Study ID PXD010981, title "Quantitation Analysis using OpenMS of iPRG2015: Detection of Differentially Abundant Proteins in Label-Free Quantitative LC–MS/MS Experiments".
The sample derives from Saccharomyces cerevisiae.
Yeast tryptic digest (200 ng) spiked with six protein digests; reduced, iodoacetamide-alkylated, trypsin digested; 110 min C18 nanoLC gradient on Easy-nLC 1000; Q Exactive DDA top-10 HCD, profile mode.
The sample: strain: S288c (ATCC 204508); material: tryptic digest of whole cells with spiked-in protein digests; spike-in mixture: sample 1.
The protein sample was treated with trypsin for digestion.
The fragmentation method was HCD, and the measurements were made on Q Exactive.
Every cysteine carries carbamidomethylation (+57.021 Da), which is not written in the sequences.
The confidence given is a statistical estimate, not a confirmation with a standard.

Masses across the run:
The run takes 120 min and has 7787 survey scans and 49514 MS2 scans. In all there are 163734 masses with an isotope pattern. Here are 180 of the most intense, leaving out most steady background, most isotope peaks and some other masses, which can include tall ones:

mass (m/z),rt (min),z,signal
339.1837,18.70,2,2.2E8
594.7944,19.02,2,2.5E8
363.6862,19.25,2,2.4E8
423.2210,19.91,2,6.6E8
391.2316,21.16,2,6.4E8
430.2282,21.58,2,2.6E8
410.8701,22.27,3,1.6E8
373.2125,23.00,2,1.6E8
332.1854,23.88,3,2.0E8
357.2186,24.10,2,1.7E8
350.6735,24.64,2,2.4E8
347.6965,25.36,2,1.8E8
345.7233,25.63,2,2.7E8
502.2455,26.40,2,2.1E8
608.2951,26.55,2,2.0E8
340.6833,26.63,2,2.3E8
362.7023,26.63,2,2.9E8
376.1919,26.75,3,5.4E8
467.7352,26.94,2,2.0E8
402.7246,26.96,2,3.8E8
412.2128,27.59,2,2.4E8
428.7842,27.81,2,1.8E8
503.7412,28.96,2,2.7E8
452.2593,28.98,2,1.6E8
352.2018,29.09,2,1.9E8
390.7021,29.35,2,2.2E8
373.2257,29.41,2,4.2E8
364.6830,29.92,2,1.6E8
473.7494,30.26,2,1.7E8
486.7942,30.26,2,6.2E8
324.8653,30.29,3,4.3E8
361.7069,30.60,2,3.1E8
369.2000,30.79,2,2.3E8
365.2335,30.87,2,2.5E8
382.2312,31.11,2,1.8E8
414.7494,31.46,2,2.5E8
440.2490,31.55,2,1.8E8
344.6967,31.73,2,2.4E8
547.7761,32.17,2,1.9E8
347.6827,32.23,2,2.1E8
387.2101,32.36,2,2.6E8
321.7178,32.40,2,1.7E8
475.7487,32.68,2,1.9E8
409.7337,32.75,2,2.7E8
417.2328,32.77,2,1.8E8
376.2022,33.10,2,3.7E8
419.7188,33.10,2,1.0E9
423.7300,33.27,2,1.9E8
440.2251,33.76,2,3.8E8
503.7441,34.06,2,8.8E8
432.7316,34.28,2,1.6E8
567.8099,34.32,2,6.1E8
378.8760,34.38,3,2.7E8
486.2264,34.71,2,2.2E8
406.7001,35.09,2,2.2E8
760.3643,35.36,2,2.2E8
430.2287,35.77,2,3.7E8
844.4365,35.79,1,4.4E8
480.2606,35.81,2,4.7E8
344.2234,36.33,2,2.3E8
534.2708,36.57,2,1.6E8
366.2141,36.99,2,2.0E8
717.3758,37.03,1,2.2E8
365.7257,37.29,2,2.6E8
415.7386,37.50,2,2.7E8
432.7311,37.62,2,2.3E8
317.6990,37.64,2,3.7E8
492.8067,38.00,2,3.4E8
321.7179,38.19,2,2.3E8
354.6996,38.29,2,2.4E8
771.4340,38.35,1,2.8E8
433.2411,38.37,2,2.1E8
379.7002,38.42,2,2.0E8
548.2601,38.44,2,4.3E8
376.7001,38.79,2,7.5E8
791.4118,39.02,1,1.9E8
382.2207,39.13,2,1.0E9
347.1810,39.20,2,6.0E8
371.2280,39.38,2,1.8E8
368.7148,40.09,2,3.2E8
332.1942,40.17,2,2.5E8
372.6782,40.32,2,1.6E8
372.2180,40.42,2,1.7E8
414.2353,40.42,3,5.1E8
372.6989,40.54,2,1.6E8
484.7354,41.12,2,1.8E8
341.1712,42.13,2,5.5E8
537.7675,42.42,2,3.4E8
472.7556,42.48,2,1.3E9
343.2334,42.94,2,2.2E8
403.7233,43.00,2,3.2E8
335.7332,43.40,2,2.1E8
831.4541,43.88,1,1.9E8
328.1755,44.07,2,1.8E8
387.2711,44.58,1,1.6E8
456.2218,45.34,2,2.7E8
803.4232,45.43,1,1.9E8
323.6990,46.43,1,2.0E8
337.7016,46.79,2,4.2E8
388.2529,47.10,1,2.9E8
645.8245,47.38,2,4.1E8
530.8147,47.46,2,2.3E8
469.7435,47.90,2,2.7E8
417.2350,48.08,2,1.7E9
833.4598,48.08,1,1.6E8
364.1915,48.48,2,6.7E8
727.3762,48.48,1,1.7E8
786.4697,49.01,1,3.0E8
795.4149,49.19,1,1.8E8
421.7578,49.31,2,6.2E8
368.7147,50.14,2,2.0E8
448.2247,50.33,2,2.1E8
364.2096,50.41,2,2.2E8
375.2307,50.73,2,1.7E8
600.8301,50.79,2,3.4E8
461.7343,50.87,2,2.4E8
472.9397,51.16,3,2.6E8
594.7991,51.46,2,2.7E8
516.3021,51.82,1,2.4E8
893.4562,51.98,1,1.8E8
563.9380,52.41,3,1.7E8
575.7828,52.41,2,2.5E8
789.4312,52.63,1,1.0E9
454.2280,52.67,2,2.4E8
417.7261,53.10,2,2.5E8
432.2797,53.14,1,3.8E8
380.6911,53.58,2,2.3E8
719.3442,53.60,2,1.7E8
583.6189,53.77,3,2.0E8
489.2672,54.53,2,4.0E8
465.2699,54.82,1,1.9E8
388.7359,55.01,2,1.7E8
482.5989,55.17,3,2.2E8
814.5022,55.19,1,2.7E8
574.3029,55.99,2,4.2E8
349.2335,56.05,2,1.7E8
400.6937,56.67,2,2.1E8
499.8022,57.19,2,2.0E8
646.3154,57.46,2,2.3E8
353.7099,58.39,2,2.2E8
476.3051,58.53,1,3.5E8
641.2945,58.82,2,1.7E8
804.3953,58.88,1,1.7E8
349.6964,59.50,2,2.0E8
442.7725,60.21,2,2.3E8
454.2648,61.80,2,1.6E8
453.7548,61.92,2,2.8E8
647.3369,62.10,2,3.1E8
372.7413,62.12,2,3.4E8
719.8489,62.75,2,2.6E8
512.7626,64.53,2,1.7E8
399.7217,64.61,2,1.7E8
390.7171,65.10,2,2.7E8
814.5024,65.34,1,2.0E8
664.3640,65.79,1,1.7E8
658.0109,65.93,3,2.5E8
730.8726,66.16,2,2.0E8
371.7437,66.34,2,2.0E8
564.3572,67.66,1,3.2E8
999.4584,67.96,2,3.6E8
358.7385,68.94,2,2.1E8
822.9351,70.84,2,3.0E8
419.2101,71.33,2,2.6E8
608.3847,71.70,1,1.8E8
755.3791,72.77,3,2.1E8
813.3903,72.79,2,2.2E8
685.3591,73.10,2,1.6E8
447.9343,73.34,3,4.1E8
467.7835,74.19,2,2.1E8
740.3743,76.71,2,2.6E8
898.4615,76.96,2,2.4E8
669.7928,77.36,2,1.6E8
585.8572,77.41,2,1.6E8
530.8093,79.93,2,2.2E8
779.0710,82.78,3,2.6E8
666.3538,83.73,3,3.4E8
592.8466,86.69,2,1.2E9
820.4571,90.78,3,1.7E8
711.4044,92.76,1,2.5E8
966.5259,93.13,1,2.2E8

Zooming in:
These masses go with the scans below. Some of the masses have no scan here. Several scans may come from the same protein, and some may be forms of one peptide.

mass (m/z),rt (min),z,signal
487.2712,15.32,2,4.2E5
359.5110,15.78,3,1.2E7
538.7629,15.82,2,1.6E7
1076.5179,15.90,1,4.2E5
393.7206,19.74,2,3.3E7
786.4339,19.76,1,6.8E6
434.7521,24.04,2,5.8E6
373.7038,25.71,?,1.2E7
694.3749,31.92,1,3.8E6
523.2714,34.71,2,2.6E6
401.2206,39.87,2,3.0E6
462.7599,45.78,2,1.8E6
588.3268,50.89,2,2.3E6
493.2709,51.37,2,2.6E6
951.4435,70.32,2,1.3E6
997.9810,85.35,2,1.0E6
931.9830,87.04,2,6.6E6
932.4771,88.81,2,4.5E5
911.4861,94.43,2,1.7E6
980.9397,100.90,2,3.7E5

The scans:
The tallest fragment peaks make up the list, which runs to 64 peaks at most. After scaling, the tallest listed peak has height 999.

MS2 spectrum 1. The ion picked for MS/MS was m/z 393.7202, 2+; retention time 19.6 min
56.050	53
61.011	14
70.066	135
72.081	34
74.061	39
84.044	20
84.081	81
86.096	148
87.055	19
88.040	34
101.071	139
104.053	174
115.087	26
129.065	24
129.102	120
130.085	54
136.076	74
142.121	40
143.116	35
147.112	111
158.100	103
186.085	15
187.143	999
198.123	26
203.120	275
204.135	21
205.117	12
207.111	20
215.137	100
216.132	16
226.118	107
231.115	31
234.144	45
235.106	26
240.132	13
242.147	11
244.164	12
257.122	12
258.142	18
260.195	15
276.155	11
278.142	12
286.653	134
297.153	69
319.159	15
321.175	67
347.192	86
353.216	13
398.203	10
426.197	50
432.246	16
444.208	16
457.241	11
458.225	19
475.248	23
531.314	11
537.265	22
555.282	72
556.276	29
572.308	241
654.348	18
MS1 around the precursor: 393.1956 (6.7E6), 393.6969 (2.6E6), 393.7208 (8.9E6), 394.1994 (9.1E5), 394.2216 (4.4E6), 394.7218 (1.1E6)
Matches:
* TIPQAEK [high]
Source protein: Adenylate kinase (ADK1, P07170)
Assigned peaks: 187.143 -> a2, 572.308 -> y5, 86.096 -> Imm-L/I, 101.071 -> Imm-Q, 70.066 -> Imm-P, 286.653 -> y5(2+), 129.102 -> y1-18, 147.112 -> y1, 226.118 -> internal PQ, 215.137 -> b2, 347.192 -> y3, 84.081 -> Imm-K-17, 555.282 -> y5-17, 297.153 -> internal PQA, 130.085 -> y1-17, 426.197 -> internal PQAE, 74.061 -> a1, 198.123 -> internal PQ-28, 475.248 -> y4, 84.044 -> Imm-E-18, 458.225 -> y4-17, 258.142 -> y2-18, 278.142 -> y5-17(2+), 276.155 -> y2, 457.241 -> y4-18

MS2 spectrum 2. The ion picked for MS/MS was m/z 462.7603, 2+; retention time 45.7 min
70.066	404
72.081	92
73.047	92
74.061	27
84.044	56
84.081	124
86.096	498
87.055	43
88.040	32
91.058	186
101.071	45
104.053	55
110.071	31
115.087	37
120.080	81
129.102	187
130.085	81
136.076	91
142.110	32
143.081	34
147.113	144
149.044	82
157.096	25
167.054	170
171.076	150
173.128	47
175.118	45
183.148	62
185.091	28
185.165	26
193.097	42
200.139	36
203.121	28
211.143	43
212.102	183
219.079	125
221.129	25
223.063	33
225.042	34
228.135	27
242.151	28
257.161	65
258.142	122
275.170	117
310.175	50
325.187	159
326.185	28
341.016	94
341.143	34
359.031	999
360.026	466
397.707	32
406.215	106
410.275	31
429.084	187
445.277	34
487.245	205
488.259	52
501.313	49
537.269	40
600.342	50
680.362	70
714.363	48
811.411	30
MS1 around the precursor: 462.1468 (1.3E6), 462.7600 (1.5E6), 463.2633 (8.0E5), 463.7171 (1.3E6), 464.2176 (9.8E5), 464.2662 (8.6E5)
Matches:
* LPNIPDQK [high]
Source protein: Cell wall assembly regulator SMI1 (SMI1, P32566)
Assigned peaks: 86.096 -> Imm-L/I, 70.066 -> Imm-P, 487.245 -> y4, 129.102 -> y1-18, 325.187 -> b3, 147.113 -> y1, 84.081 -> Imm-K-17, 258.142 -> y2-17, 275.170 -> y2, 406.215 -> y7(2+), 130.085 -> y1-17, 257.161 -> y2-18, 183.148 -> a2, 84.044 -> Imm-Q-17, 600.342 -> y5, 101.071 -> Imm-Q, 211.143 -> b2, 87.055 -> Imm-N, 341.143 -> internal PDQ, 88.040 -> Imm-D, 397.707 -> y7-17(2+)

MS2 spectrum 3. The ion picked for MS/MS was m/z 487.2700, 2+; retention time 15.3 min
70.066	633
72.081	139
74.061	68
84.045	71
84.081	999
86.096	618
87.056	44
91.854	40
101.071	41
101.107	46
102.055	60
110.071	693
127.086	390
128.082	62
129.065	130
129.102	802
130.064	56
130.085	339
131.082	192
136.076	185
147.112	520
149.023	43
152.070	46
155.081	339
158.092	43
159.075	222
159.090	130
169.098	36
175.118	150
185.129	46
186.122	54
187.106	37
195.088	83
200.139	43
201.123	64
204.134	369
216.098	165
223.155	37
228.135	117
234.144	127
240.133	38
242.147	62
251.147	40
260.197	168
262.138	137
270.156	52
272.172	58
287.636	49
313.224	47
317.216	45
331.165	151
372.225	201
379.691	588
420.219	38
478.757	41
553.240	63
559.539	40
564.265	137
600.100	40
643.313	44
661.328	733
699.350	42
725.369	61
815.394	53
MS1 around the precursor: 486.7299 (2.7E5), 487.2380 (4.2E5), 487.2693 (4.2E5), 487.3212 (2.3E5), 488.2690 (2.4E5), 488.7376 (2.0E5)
Matches: no peptide assigned

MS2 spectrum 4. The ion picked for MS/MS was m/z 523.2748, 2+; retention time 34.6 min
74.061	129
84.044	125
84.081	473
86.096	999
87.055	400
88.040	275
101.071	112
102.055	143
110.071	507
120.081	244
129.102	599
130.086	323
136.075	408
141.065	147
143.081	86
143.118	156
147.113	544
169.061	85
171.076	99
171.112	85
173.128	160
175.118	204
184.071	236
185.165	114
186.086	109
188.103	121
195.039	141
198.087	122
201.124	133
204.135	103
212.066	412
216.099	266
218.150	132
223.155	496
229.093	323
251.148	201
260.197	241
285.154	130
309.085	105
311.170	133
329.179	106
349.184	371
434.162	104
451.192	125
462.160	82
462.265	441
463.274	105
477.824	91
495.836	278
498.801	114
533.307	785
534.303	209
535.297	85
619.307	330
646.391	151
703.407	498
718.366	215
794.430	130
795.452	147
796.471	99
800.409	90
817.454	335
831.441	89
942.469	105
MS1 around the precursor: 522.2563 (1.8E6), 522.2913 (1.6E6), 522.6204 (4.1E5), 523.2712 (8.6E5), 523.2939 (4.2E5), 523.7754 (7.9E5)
Matches:
* NNNGLALSSR [fairly high]
Source protein: Pantoate--beta-alanine ligase (PAN6, P40459)
Assigned peaks: 86.096 -> Imm-L/I, 533.307 -> y5, 703.407 -> y7, 462.265 -> y4, 212.066 -> b2-17, 87.055 -> a1, 349.184 -> y3, 817.454 -> y8, 229.093 -> b2, 175.118 -> y1, 646.391 -> y6, 285.154 -> internal NGL

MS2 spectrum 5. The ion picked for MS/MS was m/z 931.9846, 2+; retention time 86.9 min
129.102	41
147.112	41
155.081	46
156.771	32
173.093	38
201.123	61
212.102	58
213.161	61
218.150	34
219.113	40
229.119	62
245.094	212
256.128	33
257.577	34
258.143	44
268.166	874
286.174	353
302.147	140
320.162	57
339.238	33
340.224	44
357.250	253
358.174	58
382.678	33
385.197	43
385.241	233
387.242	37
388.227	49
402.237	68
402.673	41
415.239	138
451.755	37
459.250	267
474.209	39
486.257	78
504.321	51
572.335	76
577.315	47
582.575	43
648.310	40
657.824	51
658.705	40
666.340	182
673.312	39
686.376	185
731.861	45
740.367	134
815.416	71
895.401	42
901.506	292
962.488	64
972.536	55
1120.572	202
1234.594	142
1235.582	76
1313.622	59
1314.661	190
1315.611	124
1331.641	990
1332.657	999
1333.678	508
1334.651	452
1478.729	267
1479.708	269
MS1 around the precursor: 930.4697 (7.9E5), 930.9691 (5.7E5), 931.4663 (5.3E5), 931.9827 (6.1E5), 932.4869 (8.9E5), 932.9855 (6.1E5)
Matches:
* ATLVFPNGTFENLGPSAK [high]
Source protein: Alanine/arginine aminopeptidase (AAP1, P37898)
Assigned peaks: 1331.641 -> y13, 268.166 -> b3-18, 286.174 -> b3, 1478.729 -> y14, 459.250 -> y5, 357.250 -> a4, 385.241 -> b4, 1120.572 -> y11, 686.376 -> y7, 666.340 -> y13(2+), 1234.594 -> y12, 572.335 -> y6, 815.416 -> y8, 402.237 -> y4, 962.488 -> y9, 201.123 -> y2-17, 213.161 -> internal LV, 1313.622 -> y13-18, 212.102 -> internal PN, 657.824 -> y13-17(2+), 155.081 -> b2-18, 147.112 -> y1, 129.102 -> y1-18, 173.093 -> b2, 218.150 -> y2, 256.128 -> internal PSA

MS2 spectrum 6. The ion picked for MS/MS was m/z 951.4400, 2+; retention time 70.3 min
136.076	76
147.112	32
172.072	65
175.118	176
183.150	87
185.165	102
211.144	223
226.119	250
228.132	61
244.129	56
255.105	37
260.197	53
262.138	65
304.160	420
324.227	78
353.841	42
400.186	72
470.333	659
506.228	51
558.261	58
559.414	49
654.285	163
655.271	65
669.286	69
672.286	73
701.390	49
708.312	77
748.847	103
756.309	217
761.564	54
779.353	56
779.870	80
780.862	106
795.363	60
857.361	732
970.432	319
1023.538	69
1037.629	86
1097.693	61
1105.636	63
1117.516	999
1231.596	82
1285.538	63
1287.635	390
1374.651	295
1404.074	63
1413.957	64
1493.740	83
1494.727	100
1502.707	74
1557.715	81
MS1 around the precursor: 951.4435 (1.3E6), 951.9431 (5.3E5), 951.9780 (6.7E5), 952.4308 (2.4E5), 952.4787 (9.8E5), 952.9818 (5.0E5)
Matches:
* INGDQSGIFITSYSDER [fairly high]
Source protein: Alanine/arginine aminopeptidase (AAP1, P37898)
Assigned peaks: 1117.516 -> y9, 857.361 -> y7, 304.160 -> y2, 1287.635 -> y11, 970.432 -> y8, 1374.651 -> y12, 756.309 -> y6, 175.118 -> y1, 654.285 -> b7-18, 136.076 -> Imm-Y, 1502.707 -> y13, 672.286 -> b7, 400.186 -> b4, 669.286 -> y5, 655.271 -> b7-17, 172.072 -> internal NG, 228.132 -> b2, 506.228 -> y4

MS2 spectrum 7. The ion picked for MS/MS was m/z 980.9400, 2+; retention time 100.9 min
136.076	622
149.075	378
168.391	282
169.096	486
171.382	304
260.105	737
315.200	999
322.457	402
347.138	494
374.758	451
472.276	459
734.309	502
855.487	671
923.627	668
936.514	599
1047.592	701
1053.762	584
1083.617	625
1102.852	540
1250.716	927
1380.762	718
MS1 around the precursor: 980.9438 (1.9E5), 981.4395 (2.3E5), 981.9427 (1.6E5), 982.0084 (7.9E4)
Matches:
* MQSIAVEMFEEYANGNK [low]
Source protein: Alanine/arginine aminopeptidase (AAP1, P37898), if the peptide is right
Assigned peaks: 260.105 -> b2, 136.076 -> Imm-Y, 347.138 -> b3

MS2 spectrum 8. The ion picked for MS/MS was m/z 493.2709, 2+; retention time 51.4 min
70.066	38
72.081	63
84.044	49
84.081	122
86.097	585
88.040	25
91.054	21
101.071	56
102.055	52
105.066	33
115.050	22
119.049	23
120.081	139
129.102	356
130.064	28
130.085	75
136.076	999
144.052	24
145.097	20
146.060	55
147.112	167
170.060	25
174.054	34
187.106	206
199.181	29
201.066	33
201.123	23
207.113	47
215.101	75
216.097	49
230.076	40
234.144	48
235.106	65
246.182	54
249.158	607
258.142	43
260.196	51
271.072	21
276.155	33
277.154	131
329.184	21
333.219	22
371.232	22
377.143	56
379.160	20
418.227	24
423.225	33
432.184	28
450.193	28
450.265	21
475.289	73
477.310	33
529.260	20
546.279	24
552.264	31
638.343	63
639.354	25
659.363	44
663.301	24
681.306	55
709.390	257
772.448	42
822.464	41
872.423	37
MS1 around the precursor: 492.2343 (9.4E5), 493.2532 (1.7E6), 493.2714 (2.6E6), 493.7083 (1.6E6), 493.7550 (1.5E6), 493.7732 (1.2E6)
Matches:
* YLAYSQLK [high]
Source protein: Low-affinity phosphate transporter PHO91 (PHO91, P27514)
Assigned peaks: 136.076 -> Imm-Y, 249.158 -> a2, 86.097 -> Imm-L/I, 129.102 -> y1-18, 709.390 -> y6, 147.112 -> y1, 277.154 -> b2, 84.081 -> Imm-K-17, 130.085 -> y1-17, 475.289 -> y4, 235.106 -> internal AY, 638.343 -> y5, 101.071 -> Imm-Q, 260.196 -> y2, 216.097 -> internal SQ, 84.044 -> Imm-Q-17, 207.113 -> internal AY-28, 822.464 -> y7, 371.232 -> y3-17, 379.160 -> internal YSQ

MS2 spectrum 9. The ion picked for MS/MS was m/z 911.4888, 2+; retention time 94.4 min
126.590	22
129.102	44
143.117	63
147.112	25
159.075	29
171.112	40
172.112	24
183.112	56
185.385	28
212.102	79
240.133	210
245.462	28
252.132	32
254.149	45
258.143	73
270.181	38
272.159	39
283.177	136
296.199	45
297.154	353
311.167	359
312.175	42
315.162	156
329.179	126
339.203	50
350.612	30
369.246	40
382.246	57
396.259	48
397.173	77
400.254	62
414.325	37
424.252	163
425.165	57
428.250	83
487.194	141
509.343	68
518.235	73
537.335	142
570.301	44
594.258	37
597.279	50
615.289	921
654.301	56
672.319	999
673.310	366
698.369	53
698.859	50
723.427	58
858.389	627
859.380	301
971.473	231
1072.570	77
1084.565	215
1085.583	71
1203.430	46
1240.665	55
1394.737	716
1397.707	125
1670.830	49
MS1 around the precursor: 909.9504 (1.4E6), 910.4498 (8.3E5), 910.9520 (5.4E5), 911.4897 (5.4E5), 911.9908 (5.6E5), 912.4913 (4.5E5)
Matches:
* VGISAPGGVLLWGPPGCGK [high]
Source protein: Ribosome biogenesis ATPase RIX7 (RIX7, Q07844)
Assigned peaks: 672.319 -> y7, 615.289 -> y6, 1394.737 -> y14, 858.389 -> y8, 971.473 -> y9, 1084.565 -> y10, 240.133 -> internal GIS-18, 428.250 -> b5, 212.102 -> internal PGG, 258.143 -> internal GIS, 518.235 -> y5, 143.117 -> internal GI-28, 400.254 -> a5, 1240.665 -> y12, 339.203 -> b4-18, 254.149 -> internal ISA-18, 129.102 -> a2, 171.112 -> internal GI, 272.159 -> internal ISA, 270.181 -> b3, 252.132 -> internal GPP, 159.075 -> internal SA, 147.112 -> y1

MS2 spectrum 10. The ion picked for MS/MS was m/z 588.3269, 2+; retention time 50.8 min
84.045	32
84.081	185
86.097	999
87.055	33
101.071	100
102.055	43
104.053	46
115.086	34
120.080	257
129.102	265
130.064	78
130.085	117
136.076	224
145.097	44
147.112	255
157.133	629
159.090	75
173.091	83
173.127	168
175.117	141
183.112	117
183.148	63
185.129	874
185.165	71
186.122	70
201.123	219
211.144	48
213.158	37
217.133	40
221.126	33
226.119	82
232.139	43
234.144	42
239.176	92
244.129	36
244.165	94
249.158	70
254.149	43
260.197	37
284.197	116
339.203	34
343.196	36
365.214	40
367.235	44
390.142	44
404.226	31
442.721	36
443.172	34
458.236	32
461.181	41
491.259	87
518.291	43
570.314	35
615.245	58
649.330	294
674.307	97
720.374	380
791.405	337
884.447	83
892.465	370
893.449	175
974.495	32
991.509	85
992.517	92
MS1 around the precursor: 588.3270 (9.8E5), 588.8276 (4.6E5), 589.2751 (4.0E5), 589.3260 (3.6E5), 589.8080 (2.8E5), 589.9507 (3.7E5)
Matches:
* ALVTAAGTCAIK [high]
Source protein: Ribosome biogenesis ATPase RIX7 (RIX7, Q07844)
Assigned peaks: 86.097 -> Imm-L/I, 185.129 -> b2, 157.133 -> a2, 720.374 -> y7, 892.465 -> y9, 791.405 -> y8, 649.330 -> y6, 129.102 -> y1-18, 147.112 -> y1, 201.123 -> internal VT, 84.081 -> Imm-K-17, 173.127 -> internal VT-28, 183.112 -> internal VT-18, 130.085 -> y1-17, 284.197 -> b3, 992.517 -> y10 iso1, 491.259 -> y4, 991.509 -> y10, 173.091 -> internal TA, 226.119 -> internal TAA-18, 185.165 -> internal LV-28, 390.142 -> internal AGTC, 367.235 -> b4-18, 145.097 -> internal TA-28, 213.158 -> internal LV, 260.197 -> y2, 244.129 -> internal TAA, 343.196 -> internal VTAA, 974.495 -> y10-17

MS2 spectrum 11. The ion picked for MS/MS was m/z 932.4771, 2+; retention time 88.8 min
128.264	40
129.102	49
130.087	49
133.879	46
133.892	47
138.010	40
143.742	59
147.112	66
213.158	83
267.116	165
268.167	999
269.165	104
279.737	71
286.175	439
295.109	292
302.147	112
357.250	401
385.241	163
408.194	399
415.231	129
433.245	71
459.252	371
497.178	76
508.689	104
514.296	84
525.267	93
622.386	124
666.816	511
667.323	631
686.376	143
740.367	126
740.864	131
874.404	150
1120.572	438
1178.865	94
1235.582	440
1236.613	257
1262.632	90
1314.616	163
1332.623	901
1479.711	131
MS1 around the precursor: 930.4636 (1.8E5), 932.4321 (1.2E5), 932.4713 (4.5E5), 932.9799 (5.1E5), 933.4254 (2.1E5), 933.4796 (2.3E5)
Relative to scan 5, the neutral mass is about 0.98 Da heavier. Recurring here: that scan's b3, b4, y1, y5, y7 and y11. Shifted by that mass: that scan's y12 to 1235.582, y13 to 1332.623, y14 to 1479.711.
Matches:
* ATLVFPN(deam)GTFENLGPSAK [fairly high]
Source protein: Alanine/arginine aminopeptidase (AAP1, P37898)
Assigned peaks: 268.167 -> b3-18, 1332.623 -> y13, 667.323 -> y13(2+) iso1, 666.816 -> y13(2+), 1235.582 -> y12, 286.175 -> b3, 1120.572 -> y11, 357.250 -> a4, 459.252 -> y5, 1314.616 -> y13-18, 385.241 -> b4, 686.376 -> y7, 1479.711 -> y14, 740.864 -> y14(2+) iso1, 740.367 -> y14(2+), 514.296 -> b5-18, 213.158 -> internal LV, 147.112 -> y1, 129.102 -> y1-18, 130.087 -> y1-17

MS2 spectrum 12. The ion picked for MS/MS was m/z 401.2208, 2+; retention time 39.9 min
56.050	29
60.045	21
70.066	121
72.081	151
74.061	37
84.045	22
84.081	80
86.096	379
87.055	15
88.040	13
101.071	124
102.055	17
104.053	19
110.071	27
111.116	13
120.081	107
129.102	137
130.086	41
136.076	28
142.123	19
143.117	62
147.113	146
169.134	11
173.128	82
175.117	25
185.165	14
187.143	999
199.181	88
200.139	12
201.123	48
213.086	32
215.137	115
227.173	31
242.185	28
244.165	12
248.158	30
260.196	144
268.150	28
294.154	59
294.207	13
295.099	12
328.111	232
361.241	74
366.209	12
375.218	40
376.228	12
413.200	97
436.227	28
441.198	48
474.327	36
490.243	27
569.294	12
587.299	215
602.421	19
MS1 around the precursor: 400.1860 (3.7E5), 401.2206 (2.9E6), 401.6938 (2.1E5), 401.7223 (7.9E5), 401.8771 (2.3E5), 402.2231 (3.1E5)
Matches:
* TLPDDIK [high]
Source protein: Pantoate--beta-alanine ligase (PAN6, P40459)
Assigned peaks: 187.143 -> a2, 86.096 -> Imm-L/I, 328.111 -> internal PDD, 587.299 -> y5, 147.113 -> y1, 260.196 -> y2, 129.102 -> y1-18, 70.066 -> Imm-P, 215.137 -> b2, 84.081 -> Imm-K-17, 294.154 -> y5(2+), 441.198 -> internal LPDD, 130.086 -> y1-17, 375.218 -> y3, 74.061 -> a1, 213.086 -> internal PD, 242.185 -> y2-18, 490.243 -> y4, 88.040 -> Imm-D, 569.294 -> y5-18

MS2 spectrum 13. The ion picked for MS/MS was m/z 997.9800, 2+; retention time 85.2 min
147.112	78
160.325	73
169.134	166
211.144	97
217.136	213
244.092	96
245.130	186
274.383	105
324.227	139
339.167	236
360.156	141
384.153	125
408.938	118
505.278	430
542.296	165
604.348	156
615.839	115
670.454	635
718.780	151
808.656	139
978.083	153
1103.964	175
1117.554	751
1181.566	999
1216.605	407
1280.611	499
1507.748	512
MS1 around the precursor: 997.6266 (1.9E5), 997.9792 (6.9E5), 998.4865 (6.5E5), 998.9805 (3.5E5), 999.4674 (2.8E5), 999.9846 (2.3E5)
Matches:
* IMDQGGLVSDDIM(ox)VNMIK [fairly high]
Source protein: Adenylate kinase (ADK1, P07170)
Assigned peaks: 1181.566 -> y10, 1117.554 -> y10-64, 1507.748 -> y14, 1280.611 -> y11, 505.278 -> y4, 217.136 -> a2, 245.130 -> b2, 604.348 -> y5, 360.156 -> b3, 244.092 -> internal DQ, 147.112 -> y1

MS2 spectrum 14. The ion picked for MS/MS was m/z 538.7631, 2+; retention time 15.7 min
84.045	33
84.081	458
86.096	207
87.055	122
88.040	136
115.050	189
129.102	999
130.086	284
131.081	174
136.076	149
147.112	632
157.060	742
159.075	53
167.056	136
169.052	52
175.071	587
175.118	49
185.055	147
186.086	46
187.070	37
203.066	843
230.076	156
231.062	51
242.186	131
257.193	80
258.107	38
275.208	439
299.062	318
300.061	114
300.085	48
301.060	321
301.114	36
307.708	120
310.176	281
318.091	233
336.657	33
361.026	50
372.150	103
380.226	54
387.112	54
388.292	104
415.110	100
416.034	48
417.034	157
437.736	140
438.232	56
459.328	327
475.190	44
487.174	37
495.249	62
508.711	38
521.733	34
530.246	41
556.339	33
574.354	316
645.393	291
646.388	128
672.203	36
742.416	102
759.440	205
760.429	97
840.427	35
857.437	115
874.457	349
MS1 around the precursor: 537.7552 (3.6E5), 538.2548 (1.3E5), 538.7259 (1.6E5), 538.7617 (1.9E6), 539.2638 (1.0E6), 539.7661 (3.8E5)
Matches:
* SDDNADALKK [high]
Source protein: Adenylate kinase (ADK1, P07170)
Assigned peaks: 129.102 -> y1-18, 203.066 -> b2, 147.112 -> y1, 175.071 -> a2, 84.081 -> Imm-K-17, 275.208 -> y2, 874.457 -> y8, 459.328 -> y4, 574.354 -> y5, 645.393 -> y6, 130.086 -> y1-17, 318.091 -> b3, 86.096 -> Imm-L/I, 759.440 -> y7, 230.076 -> internal DN, 185.055 -> b2-18, 437.736 -> y8(2+), 88.040 -> Imm-D, 242.186 -> internal LK, 87.055 -> Imm-N, 857.437 -> y8-17, 388.292 -> y3, 372.150 -> internal NADA, 742.416 -> y7-17, 415.110 -> b4-17, 495.249 -> y9(2+), 380.226 -> y7(2+), 159.075 -> internal AD-28, 231.062 -> internal DD, 300.085 -> b3-18, 186.086 -> internal NA, 530.246 -> p-17(2+), 258.107 -> internal ADA, 187.070 -> internal AD, 672.203 -> b7-17, 301.114 -> internal DNA, 556.339 -> y5-18

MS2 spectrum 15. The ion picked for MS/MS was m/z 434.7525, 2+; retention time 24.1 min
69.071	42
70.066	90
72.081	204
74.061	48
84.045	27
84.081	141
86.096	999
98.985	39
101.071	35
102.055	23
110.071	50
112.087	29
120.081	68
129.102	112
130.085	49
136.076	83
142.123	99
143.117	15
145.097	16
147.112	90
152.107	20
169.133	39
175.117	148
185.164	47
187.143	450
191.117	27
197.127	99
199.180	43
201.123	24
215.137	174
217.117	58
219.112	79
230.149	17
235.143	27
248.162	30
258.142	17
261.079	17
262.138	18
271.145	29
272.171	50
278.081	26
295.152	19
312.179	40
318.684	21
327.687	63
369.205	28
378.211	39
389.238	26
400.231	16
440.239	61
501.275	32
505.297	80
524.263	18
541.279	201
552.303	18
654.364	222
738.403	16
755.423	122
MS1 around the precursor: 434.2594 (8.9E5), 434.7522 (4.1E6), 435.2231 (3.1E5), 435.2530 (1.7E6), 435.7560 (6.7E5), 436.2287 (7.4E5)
Matches:
* ITLTQHR [high]
Source protein: Alanine/arginine aminopeptidase (AAP1, P37898)
Assigned peaks: 86.096 -> Imm-L/I, 187.143 -> a2, 654.364 -> y5, 541.279 -> y4, 215.137 -> b2, 175.117 -> y1, 755.423 -> y6, 197.127 -> b2-18, 327.687 -> y5(2+), 440.239 -> y3, 110.071 -> Imm-H, 74.061 -> Imm-T, 312.179 -> y2, 378.211 -> y6(2+), 101.071 -> Imm-Q, 112.087 -> Imm-R-17, 271.145 -> y4(2+), 369.205 -> y6-18(2+), 84.045 -> Imm-Q-17, 318.684 -> y5-18(2+), 295.152 -> y2-17, 262.138 -> y4-18(2+), 524.263 -> y4-17, 738.403 -> y6-17

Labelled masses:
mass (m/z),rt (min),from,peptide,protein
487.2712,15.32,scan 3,no label,-
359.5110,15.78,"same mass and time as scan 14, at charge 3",SDDNADALKK,ADK1
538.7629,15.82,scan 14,SDDNADALKK,ADK1
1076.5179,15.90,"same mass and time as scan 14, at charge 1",SDDNADALKK,ADK1
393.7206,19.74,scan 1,TIPQAEK,ADK1
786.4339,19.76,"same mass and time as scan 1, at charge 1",TIPQAEK,ADK1
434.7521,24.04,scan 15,ITLTQHR,AAP1
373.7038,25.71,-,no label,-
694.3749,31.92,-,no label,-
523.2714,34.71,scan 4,NNNGLALSSR,PAN6
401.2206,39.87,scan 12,TLPDDIK,PAN6
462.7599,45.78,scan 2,LPNIPDQK,SMI1
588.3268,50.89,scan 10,ALVTAAGTCAIK,RIX7
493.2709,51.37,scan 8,YLAYSQLK,PHO91
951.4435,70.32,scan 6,INGDQSGIFITSYSDER,AAP1
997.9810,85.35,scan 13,IMDQGGLVSDDIM(ox)VNMIK,ADK1
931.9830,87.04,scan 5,ATLVFPNGTFENLGPSAK,AAP1
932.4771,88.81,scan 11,ATLVFPN(deam)GTFENLGPSAK,AAP1
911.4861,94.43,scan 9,VGISAPGGVLLWGPPGCGK,RIX7
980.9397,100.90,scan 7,MQSIAVEMFEEYANGNK (uncertain),"AAP1, if the peptide is right"

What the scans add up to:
- Scans 1, 13 and 14: 3 peptides of Adenylate kinase (ADK1, P07170). These scans cover residues 58-75, 96-102 and 168-177 of its 222 residues.
- Scans 4 and 12: 2 peptides of Pantoate--beta-alanine ligase (PAN6, P40459). These scans cover residues 77-83 and 189-198 of its 309 residues.
- Scans 5, 6, 11 and 15: 3 peptides of Alanine/arginine aminopeptidase (AAP1, P37898). These scans cover residues 77-94, 463-469 and 520-536 of its 856 residues. Scan 7 may belong here too.
- Scans 9 and 10: 2 peptides of Ribosome biogenesis ATPase RIX7 (RIX7, Q07844). These scans cover residues 419-430 and 562-580 of its 837 residues.